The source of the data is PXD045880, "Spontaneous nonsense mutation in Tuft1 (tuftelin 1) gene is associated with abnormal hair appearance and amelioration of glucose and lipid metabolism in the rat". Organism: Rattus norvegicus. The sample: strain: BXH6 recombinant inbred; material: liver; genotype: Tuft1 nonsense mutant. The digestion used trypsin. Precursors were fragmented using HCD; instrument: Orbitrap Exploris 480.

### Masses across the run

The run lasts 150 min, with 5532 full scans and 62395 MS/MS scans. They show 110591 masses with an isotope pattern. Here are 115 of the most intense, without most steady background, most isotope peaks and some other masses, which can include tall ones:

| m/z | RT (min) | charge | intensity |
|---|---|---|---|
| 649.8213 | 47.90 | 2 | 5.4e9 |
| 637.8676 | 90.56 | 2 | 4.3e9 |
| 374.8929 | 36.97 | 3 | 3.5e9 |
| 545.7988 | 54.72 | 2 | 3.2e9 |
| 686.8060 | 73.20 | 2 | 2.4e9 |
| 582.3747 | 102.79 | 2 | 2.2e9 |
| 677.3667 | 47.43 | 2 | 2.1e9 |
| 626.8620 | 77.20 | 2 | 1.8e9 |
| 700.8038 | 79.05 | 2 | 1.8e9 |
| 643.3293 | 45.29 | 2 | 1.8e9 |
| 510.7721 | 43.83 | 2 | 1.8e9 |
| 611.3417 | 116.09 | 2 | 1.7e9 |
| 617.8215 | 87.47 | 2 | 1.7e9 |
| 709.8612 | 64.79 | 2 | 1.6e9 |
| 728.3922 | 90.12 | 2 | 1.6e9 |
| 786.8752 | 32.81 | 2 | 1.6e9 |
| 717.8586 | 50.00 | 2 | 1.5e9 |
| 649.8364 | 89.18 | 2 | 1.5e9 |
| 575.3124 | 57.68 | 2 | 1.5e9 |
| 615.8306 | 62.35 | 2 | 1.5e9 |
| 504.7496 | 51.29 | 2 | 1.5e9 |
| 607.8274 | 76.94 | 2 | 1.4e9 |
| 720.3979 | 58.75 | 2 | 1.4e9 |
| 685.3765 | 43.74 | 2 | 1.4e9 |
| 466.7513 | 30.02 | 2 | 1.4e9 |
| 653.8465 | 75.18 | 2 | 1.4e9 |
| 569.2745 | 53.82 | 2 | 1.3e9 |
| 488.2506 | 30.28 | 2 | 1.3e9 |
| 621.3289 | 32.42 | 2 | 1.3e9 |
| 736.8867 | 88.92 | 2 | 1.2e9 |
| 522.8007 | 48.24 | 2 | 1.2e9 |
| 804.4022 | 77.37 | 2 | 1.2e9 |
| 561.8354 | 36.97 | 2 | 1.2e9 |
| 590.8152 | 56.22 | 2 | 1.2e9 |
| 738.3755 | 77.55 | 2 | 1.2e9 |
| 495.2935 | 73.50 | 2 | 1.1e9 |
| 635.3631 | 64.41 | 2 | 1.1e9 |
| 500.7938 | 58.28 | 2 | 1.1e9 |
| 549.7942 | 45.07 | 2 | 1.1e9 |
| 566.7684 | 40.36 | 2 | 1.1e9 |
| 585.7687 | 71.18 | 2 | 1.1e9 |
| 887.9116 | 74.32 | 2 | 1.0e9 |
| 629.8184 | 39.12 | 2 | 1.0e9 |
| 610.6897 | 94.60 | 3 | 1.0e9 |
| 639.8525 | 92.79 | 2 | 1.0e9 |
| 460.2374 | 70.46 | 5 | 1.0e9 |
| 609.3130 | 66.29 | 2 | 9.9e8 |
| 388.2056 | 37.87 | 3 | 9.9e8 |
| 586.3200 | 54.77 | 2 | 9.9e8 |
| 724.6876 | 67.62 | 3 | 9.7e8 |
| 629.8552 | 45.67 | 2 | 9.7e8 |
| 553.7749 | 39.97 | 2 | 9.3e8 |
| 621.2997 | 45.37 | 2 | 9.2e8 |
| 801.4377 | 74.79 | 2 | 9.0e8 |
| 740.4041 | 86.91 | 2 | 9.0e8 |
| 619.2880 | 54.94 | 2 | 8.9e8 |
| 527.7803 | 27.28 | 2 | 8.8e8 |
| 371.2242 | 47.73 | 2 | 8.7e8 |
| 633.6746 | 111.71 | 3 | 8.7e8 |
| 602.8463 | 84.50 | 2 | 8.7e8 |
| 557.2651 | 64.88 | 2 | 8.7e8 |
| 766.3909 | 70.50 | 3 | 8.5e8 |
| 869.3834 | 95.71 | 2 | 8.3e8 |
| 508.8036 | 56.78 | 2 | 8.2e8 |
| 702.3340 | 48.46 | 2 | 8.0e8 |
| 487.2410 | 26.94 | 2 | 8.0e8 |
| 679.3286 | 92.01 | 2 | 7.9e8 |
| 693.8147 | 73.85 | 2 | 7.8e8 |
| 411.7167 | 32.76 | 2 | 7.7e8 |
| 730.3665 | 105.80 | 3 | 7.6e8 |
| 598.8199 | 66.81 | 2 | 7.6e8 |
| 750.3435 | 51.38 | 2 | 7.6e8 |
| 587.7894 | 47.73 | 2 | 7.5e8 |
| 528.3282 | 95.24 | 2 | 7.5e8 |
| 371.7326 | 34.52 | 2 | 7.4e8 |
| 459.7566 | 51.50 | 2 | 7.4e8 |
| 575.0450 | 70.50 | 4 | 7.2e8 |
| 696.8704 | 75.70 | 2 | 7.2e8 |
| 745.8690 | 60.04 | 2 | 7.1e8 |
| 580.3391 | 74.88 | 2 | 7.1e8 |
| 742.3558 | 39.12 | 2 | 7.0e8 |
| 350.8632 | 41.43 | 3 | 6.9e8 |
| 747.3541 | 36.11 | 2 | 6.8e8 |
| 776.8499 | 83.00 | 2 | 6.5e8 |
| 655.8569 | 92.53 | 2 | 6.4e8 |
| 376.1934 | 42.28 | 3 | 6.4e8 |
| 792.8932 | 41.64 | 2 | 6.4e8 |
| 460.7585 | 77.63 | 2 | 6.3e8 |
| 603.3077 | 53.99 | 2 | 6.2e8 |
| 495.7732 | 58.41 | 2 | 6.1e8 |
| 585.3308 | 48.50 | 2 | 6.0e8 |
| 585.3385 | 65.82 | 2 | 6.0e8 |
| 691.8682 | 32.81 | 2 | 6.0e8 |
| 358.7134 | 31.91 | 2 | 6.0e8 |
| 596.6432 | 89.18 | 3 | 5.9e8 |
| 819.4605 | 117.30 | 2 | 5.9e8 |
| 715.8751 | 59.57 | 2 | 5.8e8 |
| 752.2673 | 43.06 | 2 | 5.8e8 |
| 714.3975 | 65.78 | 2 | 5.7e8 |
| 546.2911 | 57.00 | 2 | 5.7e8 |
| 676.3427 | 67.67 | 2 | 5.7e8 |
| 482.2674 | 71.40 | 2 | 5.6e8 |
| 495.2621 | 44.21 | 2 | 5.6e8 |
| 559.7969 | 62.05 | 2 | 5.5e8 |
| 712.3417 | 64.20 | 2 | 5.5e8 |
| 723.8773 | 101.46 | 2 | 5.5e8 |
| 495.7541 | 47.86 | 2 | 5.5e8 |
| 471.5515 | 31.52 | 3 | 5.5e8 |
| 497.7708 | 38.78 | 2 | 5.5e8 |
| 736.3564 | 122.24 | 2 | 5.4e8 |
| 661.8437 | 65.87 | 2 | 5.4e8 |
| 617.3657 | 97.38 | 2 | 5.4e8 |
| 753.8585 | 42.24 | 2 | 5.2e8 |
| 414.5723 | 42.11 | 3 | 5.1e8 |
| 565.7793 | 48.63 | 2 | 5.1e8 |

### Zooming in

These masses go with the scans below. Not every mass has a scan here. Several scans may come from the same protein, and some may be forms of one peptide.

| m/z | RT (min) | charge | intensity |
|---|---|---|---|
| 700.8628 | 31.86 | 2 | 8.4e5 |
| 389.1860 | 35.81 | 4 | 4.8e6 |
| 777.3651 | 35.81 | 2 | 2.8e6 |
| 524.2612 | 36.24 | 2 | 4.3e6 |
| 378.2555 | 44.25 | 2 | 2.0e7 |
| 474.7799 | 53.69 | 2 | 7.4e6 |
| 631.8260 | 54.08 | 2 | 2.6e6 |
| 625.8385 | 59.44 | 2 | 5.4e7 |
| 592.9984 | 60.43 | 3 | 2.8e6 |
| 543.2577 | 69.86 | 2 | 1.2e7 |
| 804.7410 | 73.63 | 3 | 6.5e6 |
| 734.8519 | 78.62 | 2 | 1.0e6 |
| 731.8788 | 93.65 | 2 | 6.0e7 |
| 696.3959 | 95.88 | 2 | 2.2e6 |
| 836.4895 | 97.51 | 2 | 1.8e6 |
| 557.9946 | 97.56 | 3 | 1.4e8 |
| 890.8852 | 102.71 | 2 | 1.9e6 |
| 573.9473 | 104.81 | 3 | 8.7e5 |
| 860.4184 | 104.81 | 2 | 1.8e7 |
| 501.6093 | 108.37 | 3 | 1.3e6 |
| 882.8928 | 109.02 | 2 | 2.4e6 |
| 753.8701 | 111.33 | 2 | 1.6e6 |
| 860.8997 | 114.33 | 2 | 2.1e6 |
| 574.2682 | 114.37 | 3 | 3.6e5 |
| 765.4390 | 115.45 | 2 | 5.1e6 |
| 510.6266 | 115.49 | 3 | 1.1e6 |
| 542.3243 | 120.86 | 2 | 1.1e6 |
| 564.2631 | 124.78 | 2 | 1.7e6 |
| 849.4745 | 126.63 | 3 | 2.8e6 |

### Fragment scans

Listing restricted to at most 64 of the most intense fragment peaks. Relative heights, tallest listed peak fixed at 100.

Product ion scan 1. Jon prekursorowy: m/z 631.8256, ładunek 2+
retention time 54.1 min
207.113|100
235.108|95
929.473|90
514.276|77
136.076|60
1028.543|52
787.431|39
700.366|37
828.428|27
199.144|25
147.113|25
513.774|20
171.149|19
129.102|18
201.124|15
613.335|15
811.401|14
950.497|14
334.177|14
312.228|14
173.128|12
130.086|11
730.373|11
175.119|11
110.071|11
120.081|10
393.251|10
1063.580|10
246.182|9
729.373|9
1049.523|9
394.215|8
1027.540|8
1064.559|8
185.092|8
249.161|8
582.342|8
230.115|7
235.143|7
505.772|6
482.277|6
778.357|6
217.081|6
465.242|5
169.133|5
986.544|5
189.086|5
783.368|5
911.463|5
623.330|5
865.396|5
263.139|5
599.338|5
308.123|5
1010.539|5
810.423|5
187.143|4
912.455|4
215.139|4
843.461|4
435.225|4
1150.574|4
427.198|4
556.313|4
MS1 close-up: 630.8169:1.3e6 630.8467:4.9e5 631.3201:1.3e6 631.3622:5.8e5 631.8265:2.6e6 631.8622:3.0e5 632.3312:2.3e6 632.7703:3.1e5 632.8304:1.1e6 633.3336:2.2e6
Annotation: Imm-F (120.081), y1-H2O (129.102), y1-NH3 (130.086), Imm-Y (136.076), y1 (147.113), int(VT-CO) (173.128), int(VT) (201.124), a2 (207.113), int(TQ) (230.115), b2 (235.108), int(YV-CO) (235.143), y2 (246.182), int(YV) (263.139), int(SGY) (308.123), b3 (334.177), y3 (393.251), b4 (435.225), y8 2+ (465.242), y9-H2O 2+ (505.772), y4 (556.313), y5 (613.335), y6 (700.366), y7-H2O (810.423), y7-NH3 (811.401), y7 (828.428), y8-H2O (911.463), y8-NH3 (912.455), y8 (929.473), y9-H2O (1010.539), y9 (1028.543)
Peptide candidates:
1. AYVTQSGYFVK, probability 0.99

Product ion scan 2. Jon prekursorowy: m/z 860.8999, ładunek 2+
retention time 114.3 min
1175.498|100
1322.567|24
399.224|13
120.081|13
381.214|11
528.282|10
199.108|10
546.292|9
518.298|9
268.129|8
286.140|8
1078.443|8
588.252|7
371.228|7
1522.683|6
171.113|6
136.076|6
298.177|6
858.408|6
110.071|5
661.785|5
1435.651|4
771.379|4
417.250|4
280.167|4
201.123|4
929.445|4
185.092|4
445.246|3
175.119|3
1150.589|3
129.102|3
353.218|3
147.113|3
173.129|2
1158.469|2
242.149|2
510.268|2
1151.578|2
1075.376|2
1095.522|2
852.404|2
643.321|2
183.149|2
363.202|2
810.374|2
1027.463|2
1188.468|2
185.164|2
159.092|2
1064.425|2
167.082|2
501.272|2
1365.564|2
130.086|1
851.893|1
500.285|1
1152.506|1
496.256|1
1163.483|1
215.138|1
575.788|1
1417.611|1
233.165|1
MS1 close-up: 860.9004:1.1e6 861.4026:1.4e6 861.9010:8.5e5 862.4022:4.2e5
Annotation: Imm-F (120.081), int(PS-H2O) (167.082), a2 (171.113), int(SL-CO) (173.129), y1 (175.119), int(PS) (185.092), b2 (199.108), int(SL) (201.123), b3-H2O (268.129), int(PSL-H2O) (280.167), b3 (286.140), int(PSL) (298.177), a4 (371.228), b4-H2O (381.214), b4 (399.224), int(PSLF) (445.246), y4 (496.256), a5 (518.298), b5-H2O (528.282), b5 (546.292), y11 2+ (588.252), y5 (643.321), y12 2+ (661.785), y7 (771.379), y15 2+ (810.374), parent-H2O 2+ (851.893), y8 (858.408), y9 (929.445), y10 (1078.443), y11-NH3 (1158.469), y11 (1175.498), y12 (1322.567), y13 (1435.651), y14 (1522.683)
Peptide candidates:
1. TPSLFPC[Methylthio]ASGAFSSFR, probability 0.99

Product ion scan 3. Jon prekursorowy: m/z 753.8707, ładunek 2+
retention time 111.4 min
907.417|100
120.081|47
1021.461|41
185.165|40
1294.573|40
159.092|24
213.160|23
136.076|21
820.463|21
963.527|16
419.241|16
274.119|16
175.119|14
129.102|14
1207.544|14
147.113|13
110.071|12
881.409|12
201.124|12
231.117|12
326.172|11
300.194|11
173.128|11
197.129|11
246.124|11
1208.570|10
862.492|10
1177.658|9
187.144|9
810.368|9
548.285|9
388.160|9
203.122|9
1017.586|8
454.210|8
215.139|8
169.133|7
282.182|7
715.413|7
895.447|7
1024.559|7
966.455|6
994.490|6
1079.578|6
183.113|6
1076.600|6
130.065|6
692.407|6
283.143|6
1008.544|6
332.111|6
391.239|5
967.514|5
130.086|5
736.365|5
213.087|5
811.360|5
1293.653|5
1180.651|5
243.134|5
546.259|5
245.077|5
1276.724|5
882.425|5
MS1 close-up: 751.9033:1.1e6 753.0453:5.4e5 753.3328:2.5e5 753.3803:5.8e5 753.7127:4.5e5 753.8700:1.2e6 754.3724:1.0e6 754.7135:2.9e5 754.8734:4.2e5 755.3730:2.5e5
Annotation: Imm-F (120.081), Imm-W (159.092), y1 (175.119), a2 (185.165), b2 (213.160), int(LE-CO) (215.139), int(LE) (243.134), int(SW-CO) (246.124), int(SW) (274.119), b3-H2O (282.182), b3 (300.194), int(SWN) (388.160), y3 (419.241), y7 2+ (454.210), y4 (548.285), y6 (810.368), y7 (907.417), y8 (1021.461), y9 (1207.544), y10 (1294.573)
Peptide candidates:
1. LVSWNPC[Methylthio]LEPFR, probability 0.99

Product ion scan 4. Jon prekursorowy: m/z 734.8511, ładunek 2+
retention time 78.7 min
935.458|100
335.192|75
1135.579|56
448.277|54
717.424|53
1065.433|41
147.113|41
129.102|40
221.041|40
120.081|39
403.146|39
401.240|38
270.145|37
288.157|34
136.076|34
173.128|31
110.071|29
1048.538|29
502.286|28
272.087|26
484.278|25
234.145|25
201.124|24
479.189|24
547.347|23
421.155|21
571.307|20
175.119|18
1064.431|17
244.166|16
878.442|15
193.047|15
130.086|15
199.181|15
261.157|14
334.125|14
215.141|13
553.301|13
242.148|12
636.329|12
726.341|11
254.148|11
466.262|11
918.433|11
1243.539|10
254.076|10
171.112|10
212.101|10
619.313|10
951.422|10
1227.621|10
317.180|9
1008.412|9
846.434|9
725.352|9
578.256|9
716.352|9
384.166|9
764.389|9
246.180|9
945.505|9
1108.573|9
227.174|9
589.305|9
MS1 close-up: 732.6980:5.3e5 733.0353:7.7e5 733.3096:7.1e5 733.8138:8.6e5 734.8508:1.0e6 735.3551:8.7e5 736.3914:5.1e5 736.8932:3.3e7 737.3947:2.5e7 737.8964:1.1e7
Annotation: Imm-F (120.081), y1-H2O (129.102), y1-NH3 (130.086), y1 (147.113), a2 (193.047), b2 (221.041), y2 (246.180), b3 (334.125), b4-H2O (403.146), b4 (421.155), y5-NH3 (619.313), y5 (636.329), parent-NH3 2+ (726.341), y6 (764.389), y7 (878.442), y8-NH3 (918.433), y8 (935.458), y9 (1048.538), y10 (1135.579)
Peptide candidates:
1. AC[Methylthio]ISIGNQNFEVK, probability 0.99

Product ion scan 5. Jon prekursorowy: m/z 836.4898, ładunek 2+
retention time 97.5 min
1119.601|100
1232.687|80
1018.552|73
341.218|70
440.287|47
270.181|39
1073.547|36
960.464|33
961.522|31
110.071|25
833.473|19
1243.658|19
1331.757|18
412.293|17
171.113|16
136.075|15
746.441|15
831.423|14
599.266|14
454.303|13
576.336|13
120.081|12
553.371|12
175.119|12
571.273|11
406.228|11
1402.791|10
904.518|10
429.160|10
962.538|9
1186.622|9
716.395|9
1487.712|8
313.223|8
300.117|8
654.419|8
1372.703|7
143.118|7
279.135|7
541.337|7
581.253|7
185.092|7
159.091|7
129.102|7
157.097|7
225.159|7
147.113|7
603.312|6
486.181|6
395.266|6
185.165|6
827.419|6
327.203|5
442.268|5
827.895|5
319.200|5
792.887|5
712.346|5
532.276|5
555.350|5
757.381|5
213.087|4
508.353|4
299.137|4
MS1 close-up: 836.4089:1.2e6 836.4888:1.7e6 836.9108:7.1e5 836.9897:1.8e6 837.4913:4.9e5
Annotation: y1-H2O (129.102), a2 (143.118), y1 (147.113), b2 (171.113), b3 (270.181), a4 (313.223), y3 (319.200), b4 (341.218), y4 (406.228), a5 (412.293), b5 (440.287), b6 (553.371), y6 (576.336), b7 (654.419), y8 (746.441), y9 (833.473), y10 (904.518), y11 (961.522), y12 (1018.552), y13 (1119.601), y14 (1232.687), y15 (1331.757), y16 (1402.791)
Peptide candidates:
1. GLVAVITGGASGLGLSTAK, probability 0.99

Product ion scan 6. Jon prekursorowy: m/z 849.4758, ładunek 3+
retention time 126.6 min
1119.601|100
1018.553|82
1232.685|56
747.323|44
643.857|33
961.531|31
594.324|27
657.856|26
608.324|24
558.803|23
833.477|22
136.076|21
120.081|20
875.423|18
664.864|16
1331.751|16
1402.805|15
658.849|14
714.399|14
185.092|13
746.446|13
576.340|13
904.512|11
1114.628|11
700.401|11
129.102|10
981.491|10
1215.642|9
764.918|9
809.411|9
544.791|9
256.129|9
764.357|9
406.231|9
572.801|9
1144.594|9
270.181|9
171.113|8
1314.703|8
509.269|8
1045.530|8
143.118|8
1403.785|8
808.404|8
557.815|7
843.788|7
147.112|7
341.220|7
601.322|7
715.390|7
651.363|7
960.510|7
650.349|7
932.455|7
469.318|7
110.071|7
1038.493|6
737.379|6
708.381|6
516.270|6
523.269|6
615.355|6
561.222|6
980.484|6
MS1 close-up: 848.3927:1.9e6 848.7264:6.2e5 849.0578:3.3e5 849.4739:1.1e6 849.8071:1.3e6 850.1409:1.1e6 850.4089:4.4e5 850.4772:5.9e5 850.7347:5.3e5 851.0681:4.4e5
Compared with scan 5, this peptide measures about 874.44 Da heavier. The peaks in common include scan 5's y9, y10, y11, y12, y13, y14, y15 and y16. Moved by the same mass: that scan's b2 to 1045.530 (b10 here), b4 to 1215.642 (b12 here), b5 to 1314.703 (b13 here).
Annotation: y1-H2O (129.102), int(GL-CO) (143.118), y1 (147.112), int(GL) (171.113), b2 (185.092), b3 (256.129), int(GLV) (270.181), int(GLVA) (341.220), y4 (406.231), b10 2+ (523.269), b5 (561.222), b11 2+ (572.801), y6 (576.340), b12 2+ (608.324), b13 2+ (657.856), b14 2+ (714.399), y8 (746.446), b7 (747.323), b15 2+ (764.918), y9 (833.477), parent-NH3 3+ (843.788), b8 (875.423), y10 (904.512), b9 (932.455), y11 (961.531), y12 (1018.553), b10 (1045.530), y13 (1119.601), b11 (1144.594), b12 (1215.642), y14 (1232.685), b13 (1314.703), y15 (1331.751), y16 (1402.805)
Peptide candidates:
1. [Acetyl]-AAAC[Methylthio]RSVKGLVAVITGGASGLGLSTAK, probability 0.90

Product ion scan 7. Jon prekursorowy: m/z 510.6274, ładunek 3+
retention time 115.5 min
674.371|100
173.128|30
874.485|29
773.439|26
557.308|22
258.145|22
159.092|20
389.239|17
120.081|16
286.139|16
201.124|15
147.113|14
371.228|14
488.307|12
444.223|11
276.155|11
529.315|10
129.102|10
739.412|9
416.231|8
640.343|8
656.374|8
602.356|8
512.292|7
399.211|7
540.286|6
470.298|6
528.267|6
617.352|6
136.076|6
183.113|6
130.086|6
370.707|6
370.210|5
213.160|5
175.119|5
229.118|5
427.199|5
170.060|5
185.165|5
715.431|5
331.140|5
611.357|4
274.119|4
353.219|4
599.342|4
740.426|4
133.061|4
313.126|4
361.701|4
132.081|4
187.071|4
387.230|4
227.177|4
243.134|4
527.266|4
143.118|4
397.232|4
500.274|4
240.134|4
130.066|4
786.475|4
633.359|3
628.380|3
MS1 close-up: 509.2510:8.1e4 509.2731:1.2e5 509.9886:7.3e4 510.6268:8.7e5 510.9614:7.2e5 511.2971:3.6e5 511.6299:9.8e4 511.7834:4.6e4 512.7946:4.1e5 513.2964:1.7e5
Annotation: y1-H2O (129.102), y2-NH3 2+ (130.066), y1-NH3 (130.086), y1 (147.113), Imm-W (159.092), int(VT-CO) (173.128), int(VT-H2O) (183.113), int(LV-CO) (185.165), int(GE) (187.071), int(VT) (201.124), int(LV) (213.160), int(LL) (227.177), int(EV) (229.118), int(LE) (243.134), y2-H2O (258.145), b2 (274.119), y2 (276.155), int(VGE) (286.139), b3-H2O (313.126), b3 (331.140), y3-H2O (371.228), y3 (389.239), a4 (416.231), b4 (444.223), y4-H2O (470.298), y4 (488.307), a5 (529.315), b5 (557.308), y5-H2O (599.342), y5 (617.352), a6 (628.380), b6 (656.374), y6 (674.371), b7-H2O (739.412), y7 (773.439), y8 (874.485)
Peptide candidates:
1. WSGLLVTVGEVLEK, probability 0.99

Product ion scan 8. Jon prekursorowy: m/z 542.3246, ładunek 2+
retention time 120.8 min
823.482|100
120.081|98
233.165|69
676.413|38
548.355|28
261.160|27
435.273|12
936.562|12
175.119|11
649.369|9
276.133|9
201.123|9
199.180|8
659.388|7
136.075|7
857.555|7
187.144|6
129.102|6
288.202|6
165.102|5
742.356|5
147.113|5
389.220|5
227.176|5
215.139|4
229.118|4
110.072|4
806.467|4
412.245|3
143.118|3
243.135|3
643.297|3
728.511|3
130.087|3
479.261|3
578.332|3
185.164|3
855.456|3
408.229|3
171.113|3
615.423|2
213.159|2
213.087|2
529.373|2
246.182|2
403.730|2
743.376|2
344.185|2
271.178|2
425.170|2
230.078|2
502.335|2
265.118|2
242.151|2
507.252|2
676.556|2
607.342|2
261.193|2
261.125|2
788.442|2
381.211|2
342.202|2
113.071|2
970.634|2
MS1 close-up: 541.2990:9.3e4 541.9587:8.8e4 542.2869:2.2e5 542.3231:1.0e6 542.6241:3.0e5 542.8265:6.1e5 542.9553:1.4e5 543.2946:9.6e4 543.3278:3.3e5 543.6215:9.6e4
Annotation: Imm-F (120.081), y1 (175.119), a2 (233.165), int(QL) (242.151), b2 (261.160), y2-NH3 (271.178), int(FQ) (276.133), y2 (288.202), int(LFQ) (389.220), y6-NH3 2+ (403.730), b3 (408.229), y6 2+ (412.245), y3 (435.273), y4 (548.355), b5 (649.369), y5-NH3 (659.388), y5 (676.413), y6 (823.482), y7 (936.562)
Peptide candidates:
1. FLFQLFLR, probability 0.99

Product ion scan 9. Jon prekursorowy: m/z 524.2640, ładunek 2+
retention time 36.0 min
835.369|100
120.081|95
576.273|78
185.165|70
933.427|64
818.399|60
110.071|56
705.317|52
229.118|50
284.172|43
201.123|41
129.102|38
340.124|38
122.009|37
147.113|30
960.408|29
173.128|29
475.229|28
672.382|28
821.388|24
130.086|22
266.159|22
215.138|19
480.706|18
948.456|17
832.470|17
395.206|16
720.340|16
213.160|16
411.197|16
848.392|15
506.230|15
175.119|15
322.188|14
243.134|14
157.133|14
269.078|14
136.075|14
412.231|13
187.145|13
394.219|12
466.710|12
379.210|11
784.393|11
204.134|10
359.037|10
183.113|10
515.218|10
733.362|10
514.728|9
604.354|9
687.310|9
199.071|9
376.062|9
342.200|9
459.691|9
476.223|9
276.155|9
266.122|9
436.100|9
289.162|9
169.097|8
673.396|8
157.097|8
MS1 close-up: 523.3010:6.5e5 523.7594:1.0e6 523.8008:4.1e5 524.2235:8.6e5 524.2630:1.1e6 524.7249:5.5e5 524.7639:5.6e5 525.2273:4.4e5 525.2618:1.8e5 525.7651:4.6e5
Annotation: y1-H2O (129.102), y1-NH3 (130.086), y1 (147.113), a2 (185.165), b2 (213.160), y2 (276.155), y6 (720.340), y7 (835.369), y8 (948.456)
Peptide candidates:
1. VIDSLEDEK, probability 0.90
Further peaks fit a co-eluting peptide: IDLETGENR (2+, m/z 523.76): y1 (175.119), b2 (229.118), y2 (289.162), b3 (342.200), y4 (475.229), y5 (576.273), y6 (705.317), y7 (818.399), y8 (933.427)

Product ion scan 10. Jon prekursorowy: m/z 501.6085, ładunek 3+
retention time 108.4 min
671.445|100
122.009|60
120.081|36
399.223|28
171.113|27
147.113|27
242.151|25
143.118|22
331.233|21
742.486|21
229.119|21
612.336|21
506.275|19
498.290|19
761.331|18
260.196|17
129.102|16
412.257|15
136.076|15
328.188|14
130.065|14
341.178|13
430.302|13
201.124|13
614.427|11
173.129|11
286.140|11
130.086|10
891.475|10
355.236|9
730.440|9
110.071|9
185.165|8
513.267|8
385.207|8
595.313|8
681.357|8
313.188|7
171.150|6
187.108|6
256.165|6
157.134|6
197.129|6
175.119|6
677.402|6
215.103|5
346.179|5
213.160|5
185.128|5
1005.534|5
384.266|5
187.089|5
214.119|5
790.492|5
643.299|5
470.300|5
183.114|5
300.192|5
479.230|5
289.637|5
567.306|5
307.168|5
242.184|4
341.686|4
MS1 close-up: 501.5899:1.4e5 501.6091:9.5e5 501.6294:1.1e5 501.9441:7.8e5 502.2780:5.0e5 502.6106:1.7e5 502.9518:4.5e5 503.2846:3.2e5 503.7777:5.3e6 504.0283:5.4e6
Annotation: y1-H2O (129.102), y1-NH3 (130.086), int(VA-CO) (143.118), y1 (147.113), int(IA-CO) (157.134), int(VA) (171.113), int(IA) (185.128), int(DV-CO) (187.108), a2 (201.124), int(VN) (214.119), int(DV) (215.103), b2 (229.119), int(AGI) (242.151), y2-H2O (242.184), y2 (260.196), int(DVA) (286.140), a3 (300.192), int(AGIA) (313.188), b3 (328.188), y3 (331.233), int(IAVA) (355.236), int(DVAV) (385.207), b4 (399.223), y4 (430.302), a5 (470.300), b5 (498.290), b6-NH3 (595.313), b6 (612.336), y6 (614.427), y7 (671.445), y8 (742.486), b7 (761.331), y9 (891.475), y10 (1005.534)
Peptide candidates:
1. IDVAVNC[Methylthio]AGIAVAIK, probability 0.99

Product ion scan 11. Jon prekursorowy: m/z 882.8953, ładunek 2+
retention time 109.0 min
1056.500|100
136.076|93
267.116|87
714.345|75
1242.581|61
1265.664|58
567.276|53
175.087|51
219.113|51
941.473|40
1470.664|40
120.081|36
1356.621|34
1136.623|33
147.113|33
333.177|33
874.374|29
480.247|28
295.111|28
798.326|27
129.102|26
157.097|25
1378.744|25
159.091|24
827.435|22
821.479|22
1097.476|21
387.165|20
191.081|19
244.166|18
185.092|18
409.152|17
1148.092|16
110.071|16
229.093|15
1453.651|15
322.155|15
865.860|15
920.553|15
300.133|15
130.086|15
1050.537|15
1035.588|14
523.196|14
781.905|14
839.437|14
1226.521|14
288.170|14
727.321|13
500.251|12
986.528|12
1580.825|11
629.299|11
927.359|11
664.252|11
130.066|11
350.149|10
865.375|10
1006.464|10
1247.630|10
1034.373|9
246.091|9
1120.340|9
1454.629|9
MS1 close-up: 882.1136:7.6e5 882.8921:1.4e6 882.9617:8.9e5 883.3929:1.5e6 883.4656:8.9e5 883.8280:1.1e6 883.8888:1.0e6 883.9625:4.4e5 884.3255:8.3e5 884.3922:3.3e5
Annotation: Imm-F (120.081), y1-H2O (129.102), y1-NH3 (130.086), Imm-Y (136.076), y1 (147.113), Imm-W (159.091), int(NN) (229.093), int(MN) (246.091), a2 (267.116), b2 (295.111), y3 (333.177), b3 (409.152), y4 (480.247), b4 (523.196), y5 (567.276), y6 (714.345), y12-NH3 2+ (727.321), y7 (827.435), parent-NH3 2+ (874.374), y8 (941.473), y9 (1056.500), y10 (1242.581), y11 (1356.621), y12-NH3 (1453.651), y12 (1470.664)
Peptide candidates:
1. YMNNWDNIFSFGEK, probability 0.99

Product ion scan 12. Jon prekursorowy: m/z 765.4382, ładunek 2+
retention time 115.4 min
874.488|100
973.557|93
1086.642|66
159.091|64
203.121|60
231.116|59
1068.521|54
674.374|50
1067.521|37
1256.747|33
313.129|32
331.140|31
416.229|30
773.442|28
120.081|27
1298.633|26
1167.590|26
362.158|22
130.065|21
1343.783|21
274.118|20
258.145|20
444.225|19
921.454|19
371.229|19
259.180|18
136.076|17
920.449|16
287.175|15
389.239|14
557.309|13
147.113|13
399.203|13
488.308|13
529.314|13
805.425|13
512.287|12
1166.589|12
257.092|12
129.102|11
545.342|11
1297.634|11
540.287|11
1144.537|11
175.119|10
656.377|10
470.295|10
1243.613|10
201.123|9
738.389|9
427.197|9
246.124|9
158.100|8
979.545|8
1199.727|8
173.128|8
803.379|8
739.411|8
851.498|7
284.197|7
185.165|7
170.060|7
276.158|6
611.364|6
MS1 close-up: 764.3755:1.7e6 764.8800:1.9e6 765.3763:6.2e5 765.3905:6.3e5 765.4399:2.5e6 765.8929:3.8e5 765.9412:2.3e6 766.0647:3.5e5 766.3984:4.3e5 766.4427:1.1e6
Same neutral mass as scan 7, in a different charge state and at about the same time. The peaks in common include scan 7's b6, y1, y2, y3, y4, y6, y7 and y8.
Annotation: y1-H2O (129.102), y1 (147.113), Imm-W (159.091), int(VT-CO) (173.128), int(VT) (201.123), a2 (246.124), y2-H2O (258.145), b2 (274.118), y2 (276.158), int(GLL) (284.197), b3-H2O (313.129), b3 (331.140), y3-H2O (371.229), y3 (389.239), a4 (416.229), b4 (444.225), y4-H2O (470.295), y4 (488.308), a5 (529.314), b5 (557.309), b6 (656.377), y6 (674.374), b7-H2O (739.411), y7 (773.442), y8 (874.488), y9 (973.557), y10 (1086.642), y11 (1199.727), y12 (1256.747), y13 (1343.783)
Peptide candidates:
1. WSGLLVTVGEVLEK, probability 0.99

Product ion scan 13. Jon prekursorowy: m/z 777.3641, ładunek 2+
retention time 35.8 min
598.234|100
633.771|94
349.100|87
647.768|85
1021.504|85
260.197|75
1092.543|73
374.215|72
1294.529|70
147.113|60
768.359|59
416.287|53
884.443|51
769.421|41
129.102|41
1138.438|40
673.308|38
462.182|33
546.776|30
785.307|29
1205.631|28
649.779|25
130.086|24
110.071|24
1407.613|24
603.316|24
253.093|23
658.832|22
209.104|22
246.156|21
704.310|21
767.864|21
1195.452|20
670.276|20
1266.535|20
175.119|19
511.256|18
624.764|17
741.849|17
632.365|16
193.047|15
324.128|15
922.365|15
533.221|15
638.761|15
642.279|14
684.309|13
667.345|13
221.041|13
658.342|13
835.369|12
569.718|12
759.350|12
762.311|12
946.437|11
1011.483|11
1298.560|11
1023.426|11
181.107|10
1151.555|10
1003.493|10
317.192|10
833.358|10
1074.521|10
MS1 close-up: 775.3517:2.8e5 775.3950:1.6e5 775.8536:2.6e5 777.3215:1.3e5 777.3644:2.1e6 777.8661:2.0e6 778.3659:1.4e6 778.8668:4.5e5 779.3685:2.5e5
Annotation: Imm-H (110.071), y1-H2O (129.102), y1-NH3 (130.086), y1 (147.113), int(AH-CO) (181.107), a2 (193.047), int(AH) (209.104), b2 (221.041), int(HD) (253.093), y2 (260.197), int(AHD) (324.128), b3 (349.100), y4 (416.287), b4 (462.182), y9 2+ (511.256), b5 (533.221), y10 2+ (546.776), b10 2+ (569.718), b11 2+ (598.234), y11 2+ (603.316), y6 (632.365), b12-H2O 2+ (638.761), b12 2+ (647.768), y12-H2O 2+ (658.342), y12-NH3 2+ (658.832), y12 2+ (667.345), b6 (670.276), b13 2+ (704.310), y13 2+ (741.849), parent-H2O 2+ (768.359), y7 (769.421), b7 (785.307), y8 (884.443), b8 (922.365), y9-H2O (1003.493), y9 (1021.504), y10-H2O (1074.521), y10 (1092.543), b10 (1138.438), b11 (1195.452), y11 (1205.631), a12 (1266.535), b12 (1294.529), b13 (1407.613)
Peptide candidates:
1. AC[Methylthio]QLAHDHTDGVIK, probability 0.99

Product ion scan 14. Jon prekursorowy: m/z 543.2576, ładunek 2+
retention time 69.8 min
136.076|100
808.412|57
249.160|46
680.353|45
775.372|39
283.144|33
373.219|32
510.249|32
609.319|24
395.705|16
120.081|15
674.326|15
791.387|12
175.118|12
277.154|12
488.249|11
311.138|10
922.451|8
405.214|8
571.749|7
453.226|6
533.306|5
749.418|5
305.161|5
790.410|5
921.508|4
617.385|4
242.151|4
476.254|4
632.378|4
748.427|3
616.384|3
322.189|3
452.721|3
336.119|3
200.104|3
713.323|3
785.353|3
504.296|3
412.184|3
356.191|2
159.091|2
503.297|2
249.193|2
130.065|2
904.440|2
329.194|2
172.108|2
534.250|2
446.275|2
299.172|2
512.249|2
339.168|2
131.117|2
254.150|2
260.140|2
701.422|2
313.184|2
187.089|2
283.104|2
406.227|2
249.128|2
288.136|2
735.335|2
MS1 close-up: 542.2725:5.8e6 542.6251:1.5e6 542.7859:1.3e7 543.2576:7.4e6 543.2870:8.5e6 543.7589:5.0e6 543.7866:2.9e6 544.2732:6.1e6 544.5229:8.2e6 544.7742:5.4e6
Annotation: Imm-F (120.081), Imm-Y (136.076), Imm-W (159.091), y1 (175.118), int(TW-CO) (260.140), a2 (283.144), int(TW) (288.136), b2 (311.138), y3-NH3 (356.191), y3 (373.219), b3 (412.184), y7-H2O 2+ (452.721), y4 (488.249), parent-H2O 2+ (534.250), y5 (674.326), y6 (775.372), y7-H2O (904.440), y7 (922.451)
Peptide candidates:
1. YFTWDPTR, probability 0.99
Further peaks fit a co-eluting peptide: YLQAVGMFR (2+, m/z 542.79): b2 (277.154), y2 (322.189), b3 (405.214), y3 (453.226), y4 (510.249), y5 (609.319), y6 (680.353), y7 (808.412)

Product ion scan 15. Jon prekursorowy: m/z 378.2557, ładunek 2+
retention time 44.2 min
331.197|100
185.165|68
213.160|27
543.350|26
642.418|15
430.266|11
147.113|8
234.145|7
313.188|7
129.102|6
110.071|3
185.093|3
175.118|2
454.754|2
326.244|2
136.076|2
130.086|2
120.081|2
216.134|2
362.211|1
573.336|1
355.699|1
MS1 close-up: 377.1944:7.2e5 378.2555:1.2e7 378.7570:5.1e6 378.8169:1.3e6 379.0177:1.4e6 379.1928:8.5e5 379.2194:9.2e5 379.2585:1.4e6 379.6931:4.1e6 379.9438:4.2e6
Annotation: y1-H2O (129.102), y1-NH3 (130.086), y1 (147.113), int(PS) (185.093), a2 (185.165), b2 (213.160), y2-H2O (216.134), y2 (234.145), y3-H2O (313.188), b3 (326.244), y3 (331.197), y4 (430.266), y5 (543.350), y6 (642.418)
Peptide candidates:
1. IVLVPSK, probability 0.99

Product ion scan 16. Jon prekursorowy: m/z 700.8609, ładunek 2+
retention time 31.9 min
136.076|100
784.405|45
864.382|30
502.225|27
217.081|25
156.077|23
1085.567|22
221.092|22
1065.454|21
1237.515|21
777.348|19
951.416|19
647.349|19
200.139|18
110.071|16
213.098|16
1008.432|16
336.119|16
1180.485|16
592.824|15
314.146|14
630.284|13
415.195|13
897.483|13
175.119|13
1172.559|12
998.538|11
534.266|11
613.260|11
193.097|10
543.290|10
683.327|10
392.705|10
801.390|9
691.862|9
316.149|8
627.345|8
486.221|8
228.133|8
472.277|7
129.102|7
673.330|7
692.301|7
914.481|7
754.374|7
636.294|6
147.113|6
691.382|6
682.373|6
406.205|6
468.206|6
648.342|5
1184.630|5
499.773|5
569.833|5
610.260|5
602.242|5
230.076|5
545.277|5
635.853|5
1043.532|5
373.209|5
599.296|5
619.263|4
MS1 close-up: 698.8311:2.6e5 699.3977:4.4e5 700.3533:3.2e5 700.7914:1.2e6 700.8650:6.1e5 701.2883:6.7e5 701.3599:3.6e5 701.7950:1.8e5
Annotation: Imm-H (110.071), y1 (175.119), b2 (217.081), b3 (316.149), y7 2+ (392.705), y4 (406.205), b5-H2O (486.221), y9 2+ (499.773), y5 (534.266), y10 2+ (543.290), y11 2+ (592.824), b6-H2O (599.296), y6 (647.349), y12-H2O 2+ (648.342), parent-H2O 2+ (691.862), b7 (754.374), y7 (784.405), y8 (897.483), y9 (998.538), y10 (1085.567), y11 (1184.630)
Peptide candidates:
1. SEVSTIHLQSSGR, probability 0.99

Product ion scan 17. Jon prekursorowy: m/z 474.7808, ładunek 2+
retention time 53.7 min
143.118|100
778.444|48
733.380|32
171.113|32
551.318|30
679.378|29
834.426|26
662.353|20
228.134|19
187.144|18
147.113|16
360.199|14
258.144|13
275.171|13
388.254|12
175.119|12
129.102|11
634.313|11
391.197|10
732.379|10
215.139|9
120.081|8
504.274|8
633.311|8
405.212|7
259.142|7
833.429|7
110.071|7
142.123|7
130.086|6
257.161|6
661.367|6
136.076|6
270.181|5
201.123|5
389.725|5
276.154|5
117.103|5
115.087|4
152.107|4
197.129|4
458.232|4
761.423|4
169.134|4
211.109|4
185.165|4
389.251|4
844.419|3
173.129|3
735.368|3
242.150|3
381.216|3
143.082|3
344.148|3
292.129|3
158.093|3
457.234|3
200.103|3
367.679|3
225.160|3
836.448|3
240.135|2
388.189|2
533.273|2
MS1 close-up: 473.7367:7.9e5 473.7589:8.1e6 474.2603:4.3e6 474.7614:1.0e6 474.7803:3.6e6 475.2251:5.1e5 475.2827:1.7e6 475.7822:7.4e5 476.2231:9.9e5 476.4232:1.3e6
Annotation: y1-H2O (129.102), y1-NH3 (130.086), Imm-Y (136.076), a2 (143.118), y1 (147.113), b2 (171.113), int(VQ) (228.134), int(LQ) (242.150), y2-H2O (257.161), y2-NH3 (258.144), b3 (270.181), y2 (275.171), int(QY) (292.129), b4-NH3 (381.216), y3 (388.254), y6 2+ (389.725), int(VQY) (391.197), int(QYL) (405.212), int(QYLQ) (533.273), y4 (551.318), y5-NH3 (662.353), y5 (679.378), y6-NH3 (761.423), y6 (778.444)
Peptide candidates:
1. GIVQYLQK, probability 0.99

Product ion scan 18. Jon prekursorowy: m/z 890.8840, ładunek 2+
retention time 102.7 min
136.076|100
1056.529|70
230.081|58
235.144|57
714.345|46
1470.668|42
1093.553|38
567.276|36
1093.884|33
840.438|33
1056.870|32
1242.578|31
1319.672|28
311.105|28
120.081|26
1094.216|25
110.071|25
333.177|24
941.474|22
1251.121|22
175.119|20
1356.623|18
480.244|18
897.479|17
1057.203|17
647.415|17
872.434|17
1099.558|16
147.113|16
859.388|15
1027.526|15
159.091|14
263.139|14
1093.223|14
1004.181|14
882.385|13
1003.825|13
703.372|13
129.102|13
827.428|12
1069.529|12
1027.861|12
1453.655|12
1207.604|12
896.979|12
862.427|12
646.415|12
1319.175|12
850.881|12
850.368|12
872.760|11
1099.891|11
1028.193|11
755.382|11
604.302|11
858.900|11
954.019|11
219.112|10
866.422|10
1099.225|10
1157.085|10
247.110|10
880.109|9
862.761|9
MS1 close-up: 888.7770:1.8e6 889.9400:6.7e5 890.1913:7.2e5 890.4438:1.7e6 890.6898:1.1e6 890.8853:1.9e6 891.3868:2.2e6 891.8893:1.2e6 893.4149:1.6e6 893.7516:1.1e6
Relative to scan 11, this peptide measures about 15.98 Da heavier. Recurring here: scan 11's y4, y5, y6, y7, y8, y10, y11 and y12.
Annotation: Imm-F (120.081), y1-H2O (129.102), Imm-Y (136.076), y1 (147.113), Imm-W (159.091), b2-CH4SO (247.110), b2 (311.105), y3 (333.177), y4 (480.244), y5 (567.276), y6 (714.345), y7 (827.428), y8 (941.474), y10 (1242.578), y11 (1356.623), y12 (1470.668)
Peptide candidates:
1. YM[Oxidation]NNWDNIFSFGEK, probability 0.99

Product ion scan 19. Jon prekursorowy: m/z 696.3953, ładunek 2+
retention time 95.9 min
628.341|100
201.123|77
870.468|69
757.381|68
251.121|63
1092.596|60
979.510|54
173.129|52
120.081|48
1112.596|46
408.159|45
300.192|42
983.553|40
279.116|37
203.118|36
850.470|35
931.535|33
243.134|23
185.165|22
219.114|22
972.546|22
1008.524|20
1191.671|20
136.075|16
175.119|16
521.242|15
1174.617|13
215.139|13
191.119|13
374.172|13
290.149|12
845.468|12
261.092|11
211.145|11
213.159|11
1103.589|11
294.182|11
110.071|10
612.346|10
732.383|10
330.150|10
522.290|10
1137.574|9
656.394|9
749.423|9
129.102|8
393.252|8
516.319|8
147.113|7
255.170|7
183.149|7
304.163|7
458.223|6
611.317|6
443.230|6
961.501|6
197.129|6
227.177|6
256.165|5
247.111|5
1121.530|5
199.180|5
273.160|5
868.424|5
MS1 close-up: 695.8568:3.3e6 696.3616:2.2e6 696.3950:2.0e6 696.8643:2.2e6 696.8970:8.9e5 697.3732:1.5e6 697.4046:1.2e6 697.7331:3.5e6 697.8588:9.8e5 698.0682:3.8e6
Annotation: Imm-F (120.081), y1-H2O (129.102), y1 (147.113), a2 (173.129), b2 (201.123), y2 (294.182), b3 (300.192), y3 (393.252), int(LETN) (458.223), y4 (522.290), y6 (749.423), y7 (850.470), y8-H2O (961.501), y8 (979.510), y9 (1092.596), y10 (1191.671)
Peptide candidates:
1. SLVLETNLEVFK, probability 0.99

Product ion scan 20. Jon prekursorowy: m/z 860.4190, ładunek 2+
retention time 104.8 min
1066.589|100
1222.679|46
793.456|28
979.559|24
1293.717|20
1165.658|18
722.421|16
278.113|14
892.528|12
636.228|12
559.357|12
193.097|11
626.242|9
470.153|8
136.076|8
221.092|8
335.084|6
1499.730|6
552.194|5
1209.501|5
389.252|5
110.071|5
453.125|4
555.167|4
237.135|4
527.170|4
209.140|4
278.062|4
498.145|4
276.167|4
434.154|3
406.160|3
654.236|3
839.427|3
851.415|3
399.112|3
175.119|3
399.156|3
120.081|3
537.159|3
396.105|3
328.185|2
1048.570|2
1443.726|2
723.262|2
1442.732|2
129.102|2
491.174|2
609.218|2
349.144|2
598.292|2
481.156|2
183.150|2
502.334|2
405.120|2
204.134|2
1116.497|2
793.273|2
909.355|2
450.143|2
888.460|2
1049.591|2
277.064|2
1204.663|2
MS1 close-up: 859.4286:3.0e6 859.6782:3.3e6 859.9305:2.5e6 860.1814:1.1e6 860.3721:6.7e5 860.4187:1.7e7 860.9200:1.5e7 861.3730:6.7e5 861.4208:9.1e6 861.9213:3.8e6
Annotation: Imm-Y (136.076), y1 (175.119), a2 (193.097), b2 (221.092), y2 (276.167), int(GC[Methylthio]A) (278.062), b3 (278.113), int(GC[Methylthio]AG) (335.084), y3 (389.252), a5 (470.153), b5 (498.145), y4 (502.334), a6 (527.170), b6-H2O (537.159), b6 (555.167), y5 (559.357), a7 (626.242), b7-H2O (636.228), b7 (654.236), y6 (722.421), b8-H2O (723.262), y7 (793.456), parent-H2O 2+ (851.415), y8 (892.528), b10-H2O (909.355), y9 (979.559), y10-H2O (1048.570), y10 (1066.589), y11 (1165.658), y12-H2O (1204.663), y12 (1222.679), y13 (1293.717), y14 (1442.732), y14 M+1 (1443.726), y15 (1499.730)
Peptide candidates:
1. GYGC[Methylthio]AGVSSVAYGLLTR, probability 0.99

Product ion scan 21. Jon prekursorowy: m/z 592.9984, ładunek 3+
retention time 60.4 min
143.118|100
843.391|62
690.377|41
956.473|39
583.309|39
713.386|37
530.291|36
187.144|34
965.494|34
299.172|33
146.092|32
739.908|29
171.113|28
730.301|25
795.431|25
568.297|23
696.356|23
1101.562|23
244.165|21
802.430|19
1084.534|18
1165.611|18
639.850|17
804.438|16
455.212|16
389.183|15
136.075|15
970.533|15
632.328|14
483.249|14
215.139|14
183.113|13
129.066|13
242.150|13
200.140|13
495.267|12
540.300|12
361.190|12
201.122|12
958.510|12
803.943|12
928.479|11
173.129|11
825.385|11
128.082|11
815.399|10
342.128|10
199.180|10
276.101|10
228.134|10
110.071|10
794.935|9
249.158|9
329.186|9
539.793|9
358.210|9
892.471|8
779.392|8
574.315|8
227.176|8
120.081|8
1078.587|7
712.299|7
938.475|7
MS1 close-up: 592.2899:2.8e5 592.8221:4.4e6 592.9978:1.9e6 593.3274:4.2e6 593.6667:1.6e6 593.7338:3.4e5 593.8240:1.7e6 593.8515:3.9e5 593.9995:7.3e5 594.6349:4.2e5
Annotation: Imm-H (110.071), Imm-Y (136.075), a2 (143.118), b2 (171.113), int(VT-CO) (173.129), int(VT-H2O) (183.113), int(TL-CO) (187.144), int(QV-CO) (200.140), int(VT) (201.122), int(TL) (215.139), int(QV) (228.134), int(IQ) (242.150), y2 (244.165), b3 (299.172), y3 (358.210), y8 2+ (483.249), y4 (495.267), y9 2+ (539.793), y10 2+ (583.309), y5 (632.328), y11 2+ (639.850), y12 2+ (690.377), y13 2+ (739.908), y14-H2O 2+ (794.935), y14-NH3 2+ (795.431), y7 (802.430), y14 2+ (803.943), y14 2+ M+1 (804.438), y8 (965.494), y9 (1078.587), y10 (1165.611)
Peptide candidates:
1. GIQVTLSIYGLHHNPK, probability 0.99

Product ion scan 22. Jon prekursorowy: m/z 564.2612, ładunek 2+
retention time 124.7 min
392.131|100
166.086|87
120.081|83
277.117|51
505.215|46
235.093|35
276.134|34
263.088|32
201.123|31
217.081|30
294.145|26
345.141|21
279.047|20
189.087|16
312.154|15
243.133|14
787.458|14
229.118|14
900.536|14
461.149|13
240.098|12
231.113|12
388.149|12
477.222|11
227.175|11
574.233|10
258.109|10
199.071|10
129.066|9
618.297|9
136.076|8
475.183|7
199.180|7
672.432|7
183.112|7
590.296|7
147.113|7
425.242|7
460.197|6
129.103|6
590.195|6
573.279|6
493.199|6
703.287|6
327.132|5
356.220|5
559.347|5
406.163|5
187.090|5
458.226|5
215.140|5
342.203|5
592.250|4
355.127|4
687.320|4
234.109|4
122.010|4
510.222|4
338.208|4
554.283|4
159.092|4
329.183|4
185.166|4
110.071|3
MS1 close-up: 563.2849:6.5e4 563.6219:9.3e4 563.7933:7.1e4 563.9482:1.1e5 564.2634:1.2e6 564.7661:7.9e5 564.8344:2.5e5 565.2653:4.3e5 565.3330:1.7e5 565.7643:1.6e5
Annotation: Imm-F (120.081), y1 (166.086), int(LS-H2O) (183.112), int(SE-CO) (189.087), int(SE-H2O) (199.071), int(LL-CO) (199.180), int(LS) (201.123), int(EL-CO) (215.140), int(SE) (217.081), int(LL) (227.175), a2 (235.093), int(EQ-H2O) (240.098), int(EL) (243.133), int(EQ) (258.109), b2 (263.088), y2-H2O (276.134), y2-NH3 (277.117), int(C[Methylthio]E) (279.047), y2 (294.145), int(SEQ-H2O) (327.132), int(ELL-H2O) (338.208), int(SEQ) (345.141), int(ELL) (356.220), b3 (392.131), y3-NH3 (406.163), int(LSEQ) (458.226), a4 (477.222), b4 (505.215), y4 (510.222), b5 (618.297), b6-H2O (687.320)
Peptide candidates:
1. LC[Methylthio]ELLSEQF, probability 0.99

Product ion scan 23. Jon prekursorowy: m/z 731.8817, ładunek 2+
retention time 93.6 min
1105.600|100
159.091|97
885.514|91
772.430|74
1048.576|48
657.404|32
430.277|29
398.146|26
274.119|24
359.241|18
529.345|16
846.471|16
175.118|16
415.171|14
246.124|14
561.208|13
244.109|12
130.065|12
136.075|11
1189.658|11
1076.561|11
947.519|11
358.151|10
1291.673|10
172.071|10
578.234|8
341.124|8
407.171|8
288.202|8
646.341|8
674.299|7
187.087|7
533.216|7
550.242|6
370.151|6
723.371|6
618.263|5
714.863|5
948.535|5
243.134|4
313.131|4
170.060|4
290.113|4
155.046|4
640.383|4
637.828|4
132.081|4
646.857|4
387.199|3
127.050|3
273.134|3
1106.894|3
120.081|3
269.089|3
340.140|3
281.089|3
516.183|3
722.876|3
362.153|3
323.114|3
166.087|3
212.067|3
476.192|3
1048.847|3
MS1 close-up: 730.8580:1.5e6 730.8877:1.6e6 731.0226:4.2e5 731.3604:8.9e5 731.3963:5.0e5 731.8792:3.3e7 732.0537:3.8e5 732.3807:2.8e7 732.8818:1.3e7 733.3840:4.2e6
Annotation: Imm-Y (136.075), b2-NH3 (155.046), Imm-W (159.091), b2 (172.071), y1 (175.118), int(WG) (244.109), y2 (288.202), b3-H2O (340.140), b3-NH3 (341.124), b3 (358.151), y3 (359.241), b4-NH3 (398.146), int(WGY) (407.171), b4 (415.171), y4 (430.277), y5 (529.345), a5 (550.242), b5-NH3 (561.208), b5 (578.234), y11-NH3 2+ (637.828), y11 2+ (646.341), y6 (657.404), b6-NH3 (674.299), parent-H2O 2+ (722.876), y7 (772.430), y8 (885.514), y9 (1048.576), y10 (1105.600), y11 (1291.673)
Peptide candidates:
1. GNWGYLDQVAALR, probability 0.99

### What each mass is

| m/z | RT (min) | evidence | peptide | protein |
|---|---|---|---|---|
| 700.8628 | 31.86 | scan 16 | SEVSTIHLQSSGR | Synm |
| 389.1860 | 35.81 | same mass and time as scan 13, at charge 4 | AC[Methylthio]QLAHDHTDGVIK | Cyp4a10 |
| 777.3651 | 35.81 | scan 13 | AC[Methylthio]QLAHDHTDGVIK | Cyp4a10 |
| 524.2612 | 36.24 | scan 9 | VIDSLEDEK | Synm |
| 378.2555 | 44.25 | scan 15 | IVLVPSK | Cyp27a1 |
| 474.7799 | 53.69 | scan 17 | GIVQYLQK | Erap1 |
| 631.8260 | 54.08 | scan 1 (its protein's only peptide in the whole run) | AYVTQSGYFVK | Adprh (rests on one peptide) |
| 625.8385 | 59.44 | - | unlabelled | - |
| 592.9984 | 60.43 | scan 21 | GIQVTLSIYGLHHNPK | Cyp4a10 |
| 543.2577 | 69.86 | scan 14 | YFTWDPTR | Ganab |
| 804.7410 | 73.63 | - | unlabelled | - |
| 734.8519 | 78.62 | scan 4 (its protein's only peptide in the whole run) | AC[Methylthio]ISIGNQNFEVK | Map2k6 (rests on one peptide) |
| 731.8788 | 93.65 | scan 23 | GNWGYLDQVAALR | Ces2a (or a close relative) |
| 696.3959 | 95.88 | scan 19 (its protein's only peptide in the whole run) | SLVLETNLEVFK | Dhrs7 (rests on one peptide) |
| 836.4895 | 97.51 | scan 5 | GLVAVITGGASGLGLSTAK | Hsd17b10 |
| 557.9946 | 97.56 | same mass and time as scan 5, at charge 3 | GLVAVITGGASGLGLSTAK | Hsd17b10 |
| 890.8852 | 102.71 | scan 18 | YM[Oxidation]NNWDNIFSFGEK | Cyp27a1 |
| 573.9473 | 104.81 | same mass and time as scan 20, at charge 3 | GYGC[Methylthio]AGVSSVAYGLLTR | Gcdh |
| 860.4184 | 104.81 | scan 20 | GYGC[Methylthio]AGVSSVAYGLLTR | Gcdh |
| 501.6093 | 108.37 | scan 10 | IDVAVNC[Methylthio]AGIAVAIK | Hsd17b10 |
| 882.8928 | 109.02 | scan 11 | YMNNWDNIFSFGEK | Cyp27a1 |
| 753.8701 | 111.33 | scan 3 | LVSWNPC[Methylthio]LEPFR | Btd |
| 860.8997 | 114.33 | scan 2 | TPSLFPC[Methylthio]ASGAFSSFR | Lgals3bp |
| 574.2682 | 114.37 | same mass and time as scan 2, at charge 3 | TPSLFPC[Methylthio]ASGAFSSFR | Lgals3bp |
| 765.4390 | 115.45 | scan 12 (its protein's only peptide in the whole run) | WSGLLVTVGEVLEK | Prrc1 (rests on one peptide) |
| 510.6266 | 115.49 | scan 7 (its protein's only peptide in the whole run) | WSGLLVTVGEVLEK | Prrc1 (rests on one peptide) |
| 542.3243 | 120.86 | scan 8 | FLFQLFLR | Cyp27a1 |
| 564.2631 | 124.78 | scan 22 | LC[Methylthio]ELLSEQF | Ap2a2 |
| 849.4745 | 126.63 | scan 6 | [Acetyl]-AAAC[Methylthio]RSVKGLVAVITGGASGLGLSTAK | a variant or close relative of Hsd17b10 |

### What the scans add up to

- Scans 5, 6 and 10: 3 peptides of 3-hydroxyacyl-CoA dehydrogenase type-2 (Hsd17b10, O70351) or of its close relatives.
- Scans 8, 11, 15 and 18: 3 peptides of Sterol 26-hydroxylase, mitochondrial (Cyp27a1, P17178). These scans cover residues 70-77, 273-286 and 517-523 of its 533 residues.
- Scans 9 and 16: 2 peptides of Synemin (Synm, G3V9G5). These scans cover residues 272-280 and 587-599 of its 1557 residues.
- Scans 13 and 21: 2 peptides of Cytochrome P450 4A10 (Cyp4a10, P08516). These scans cover residues 254-267 and 407-422 of its 509 residues.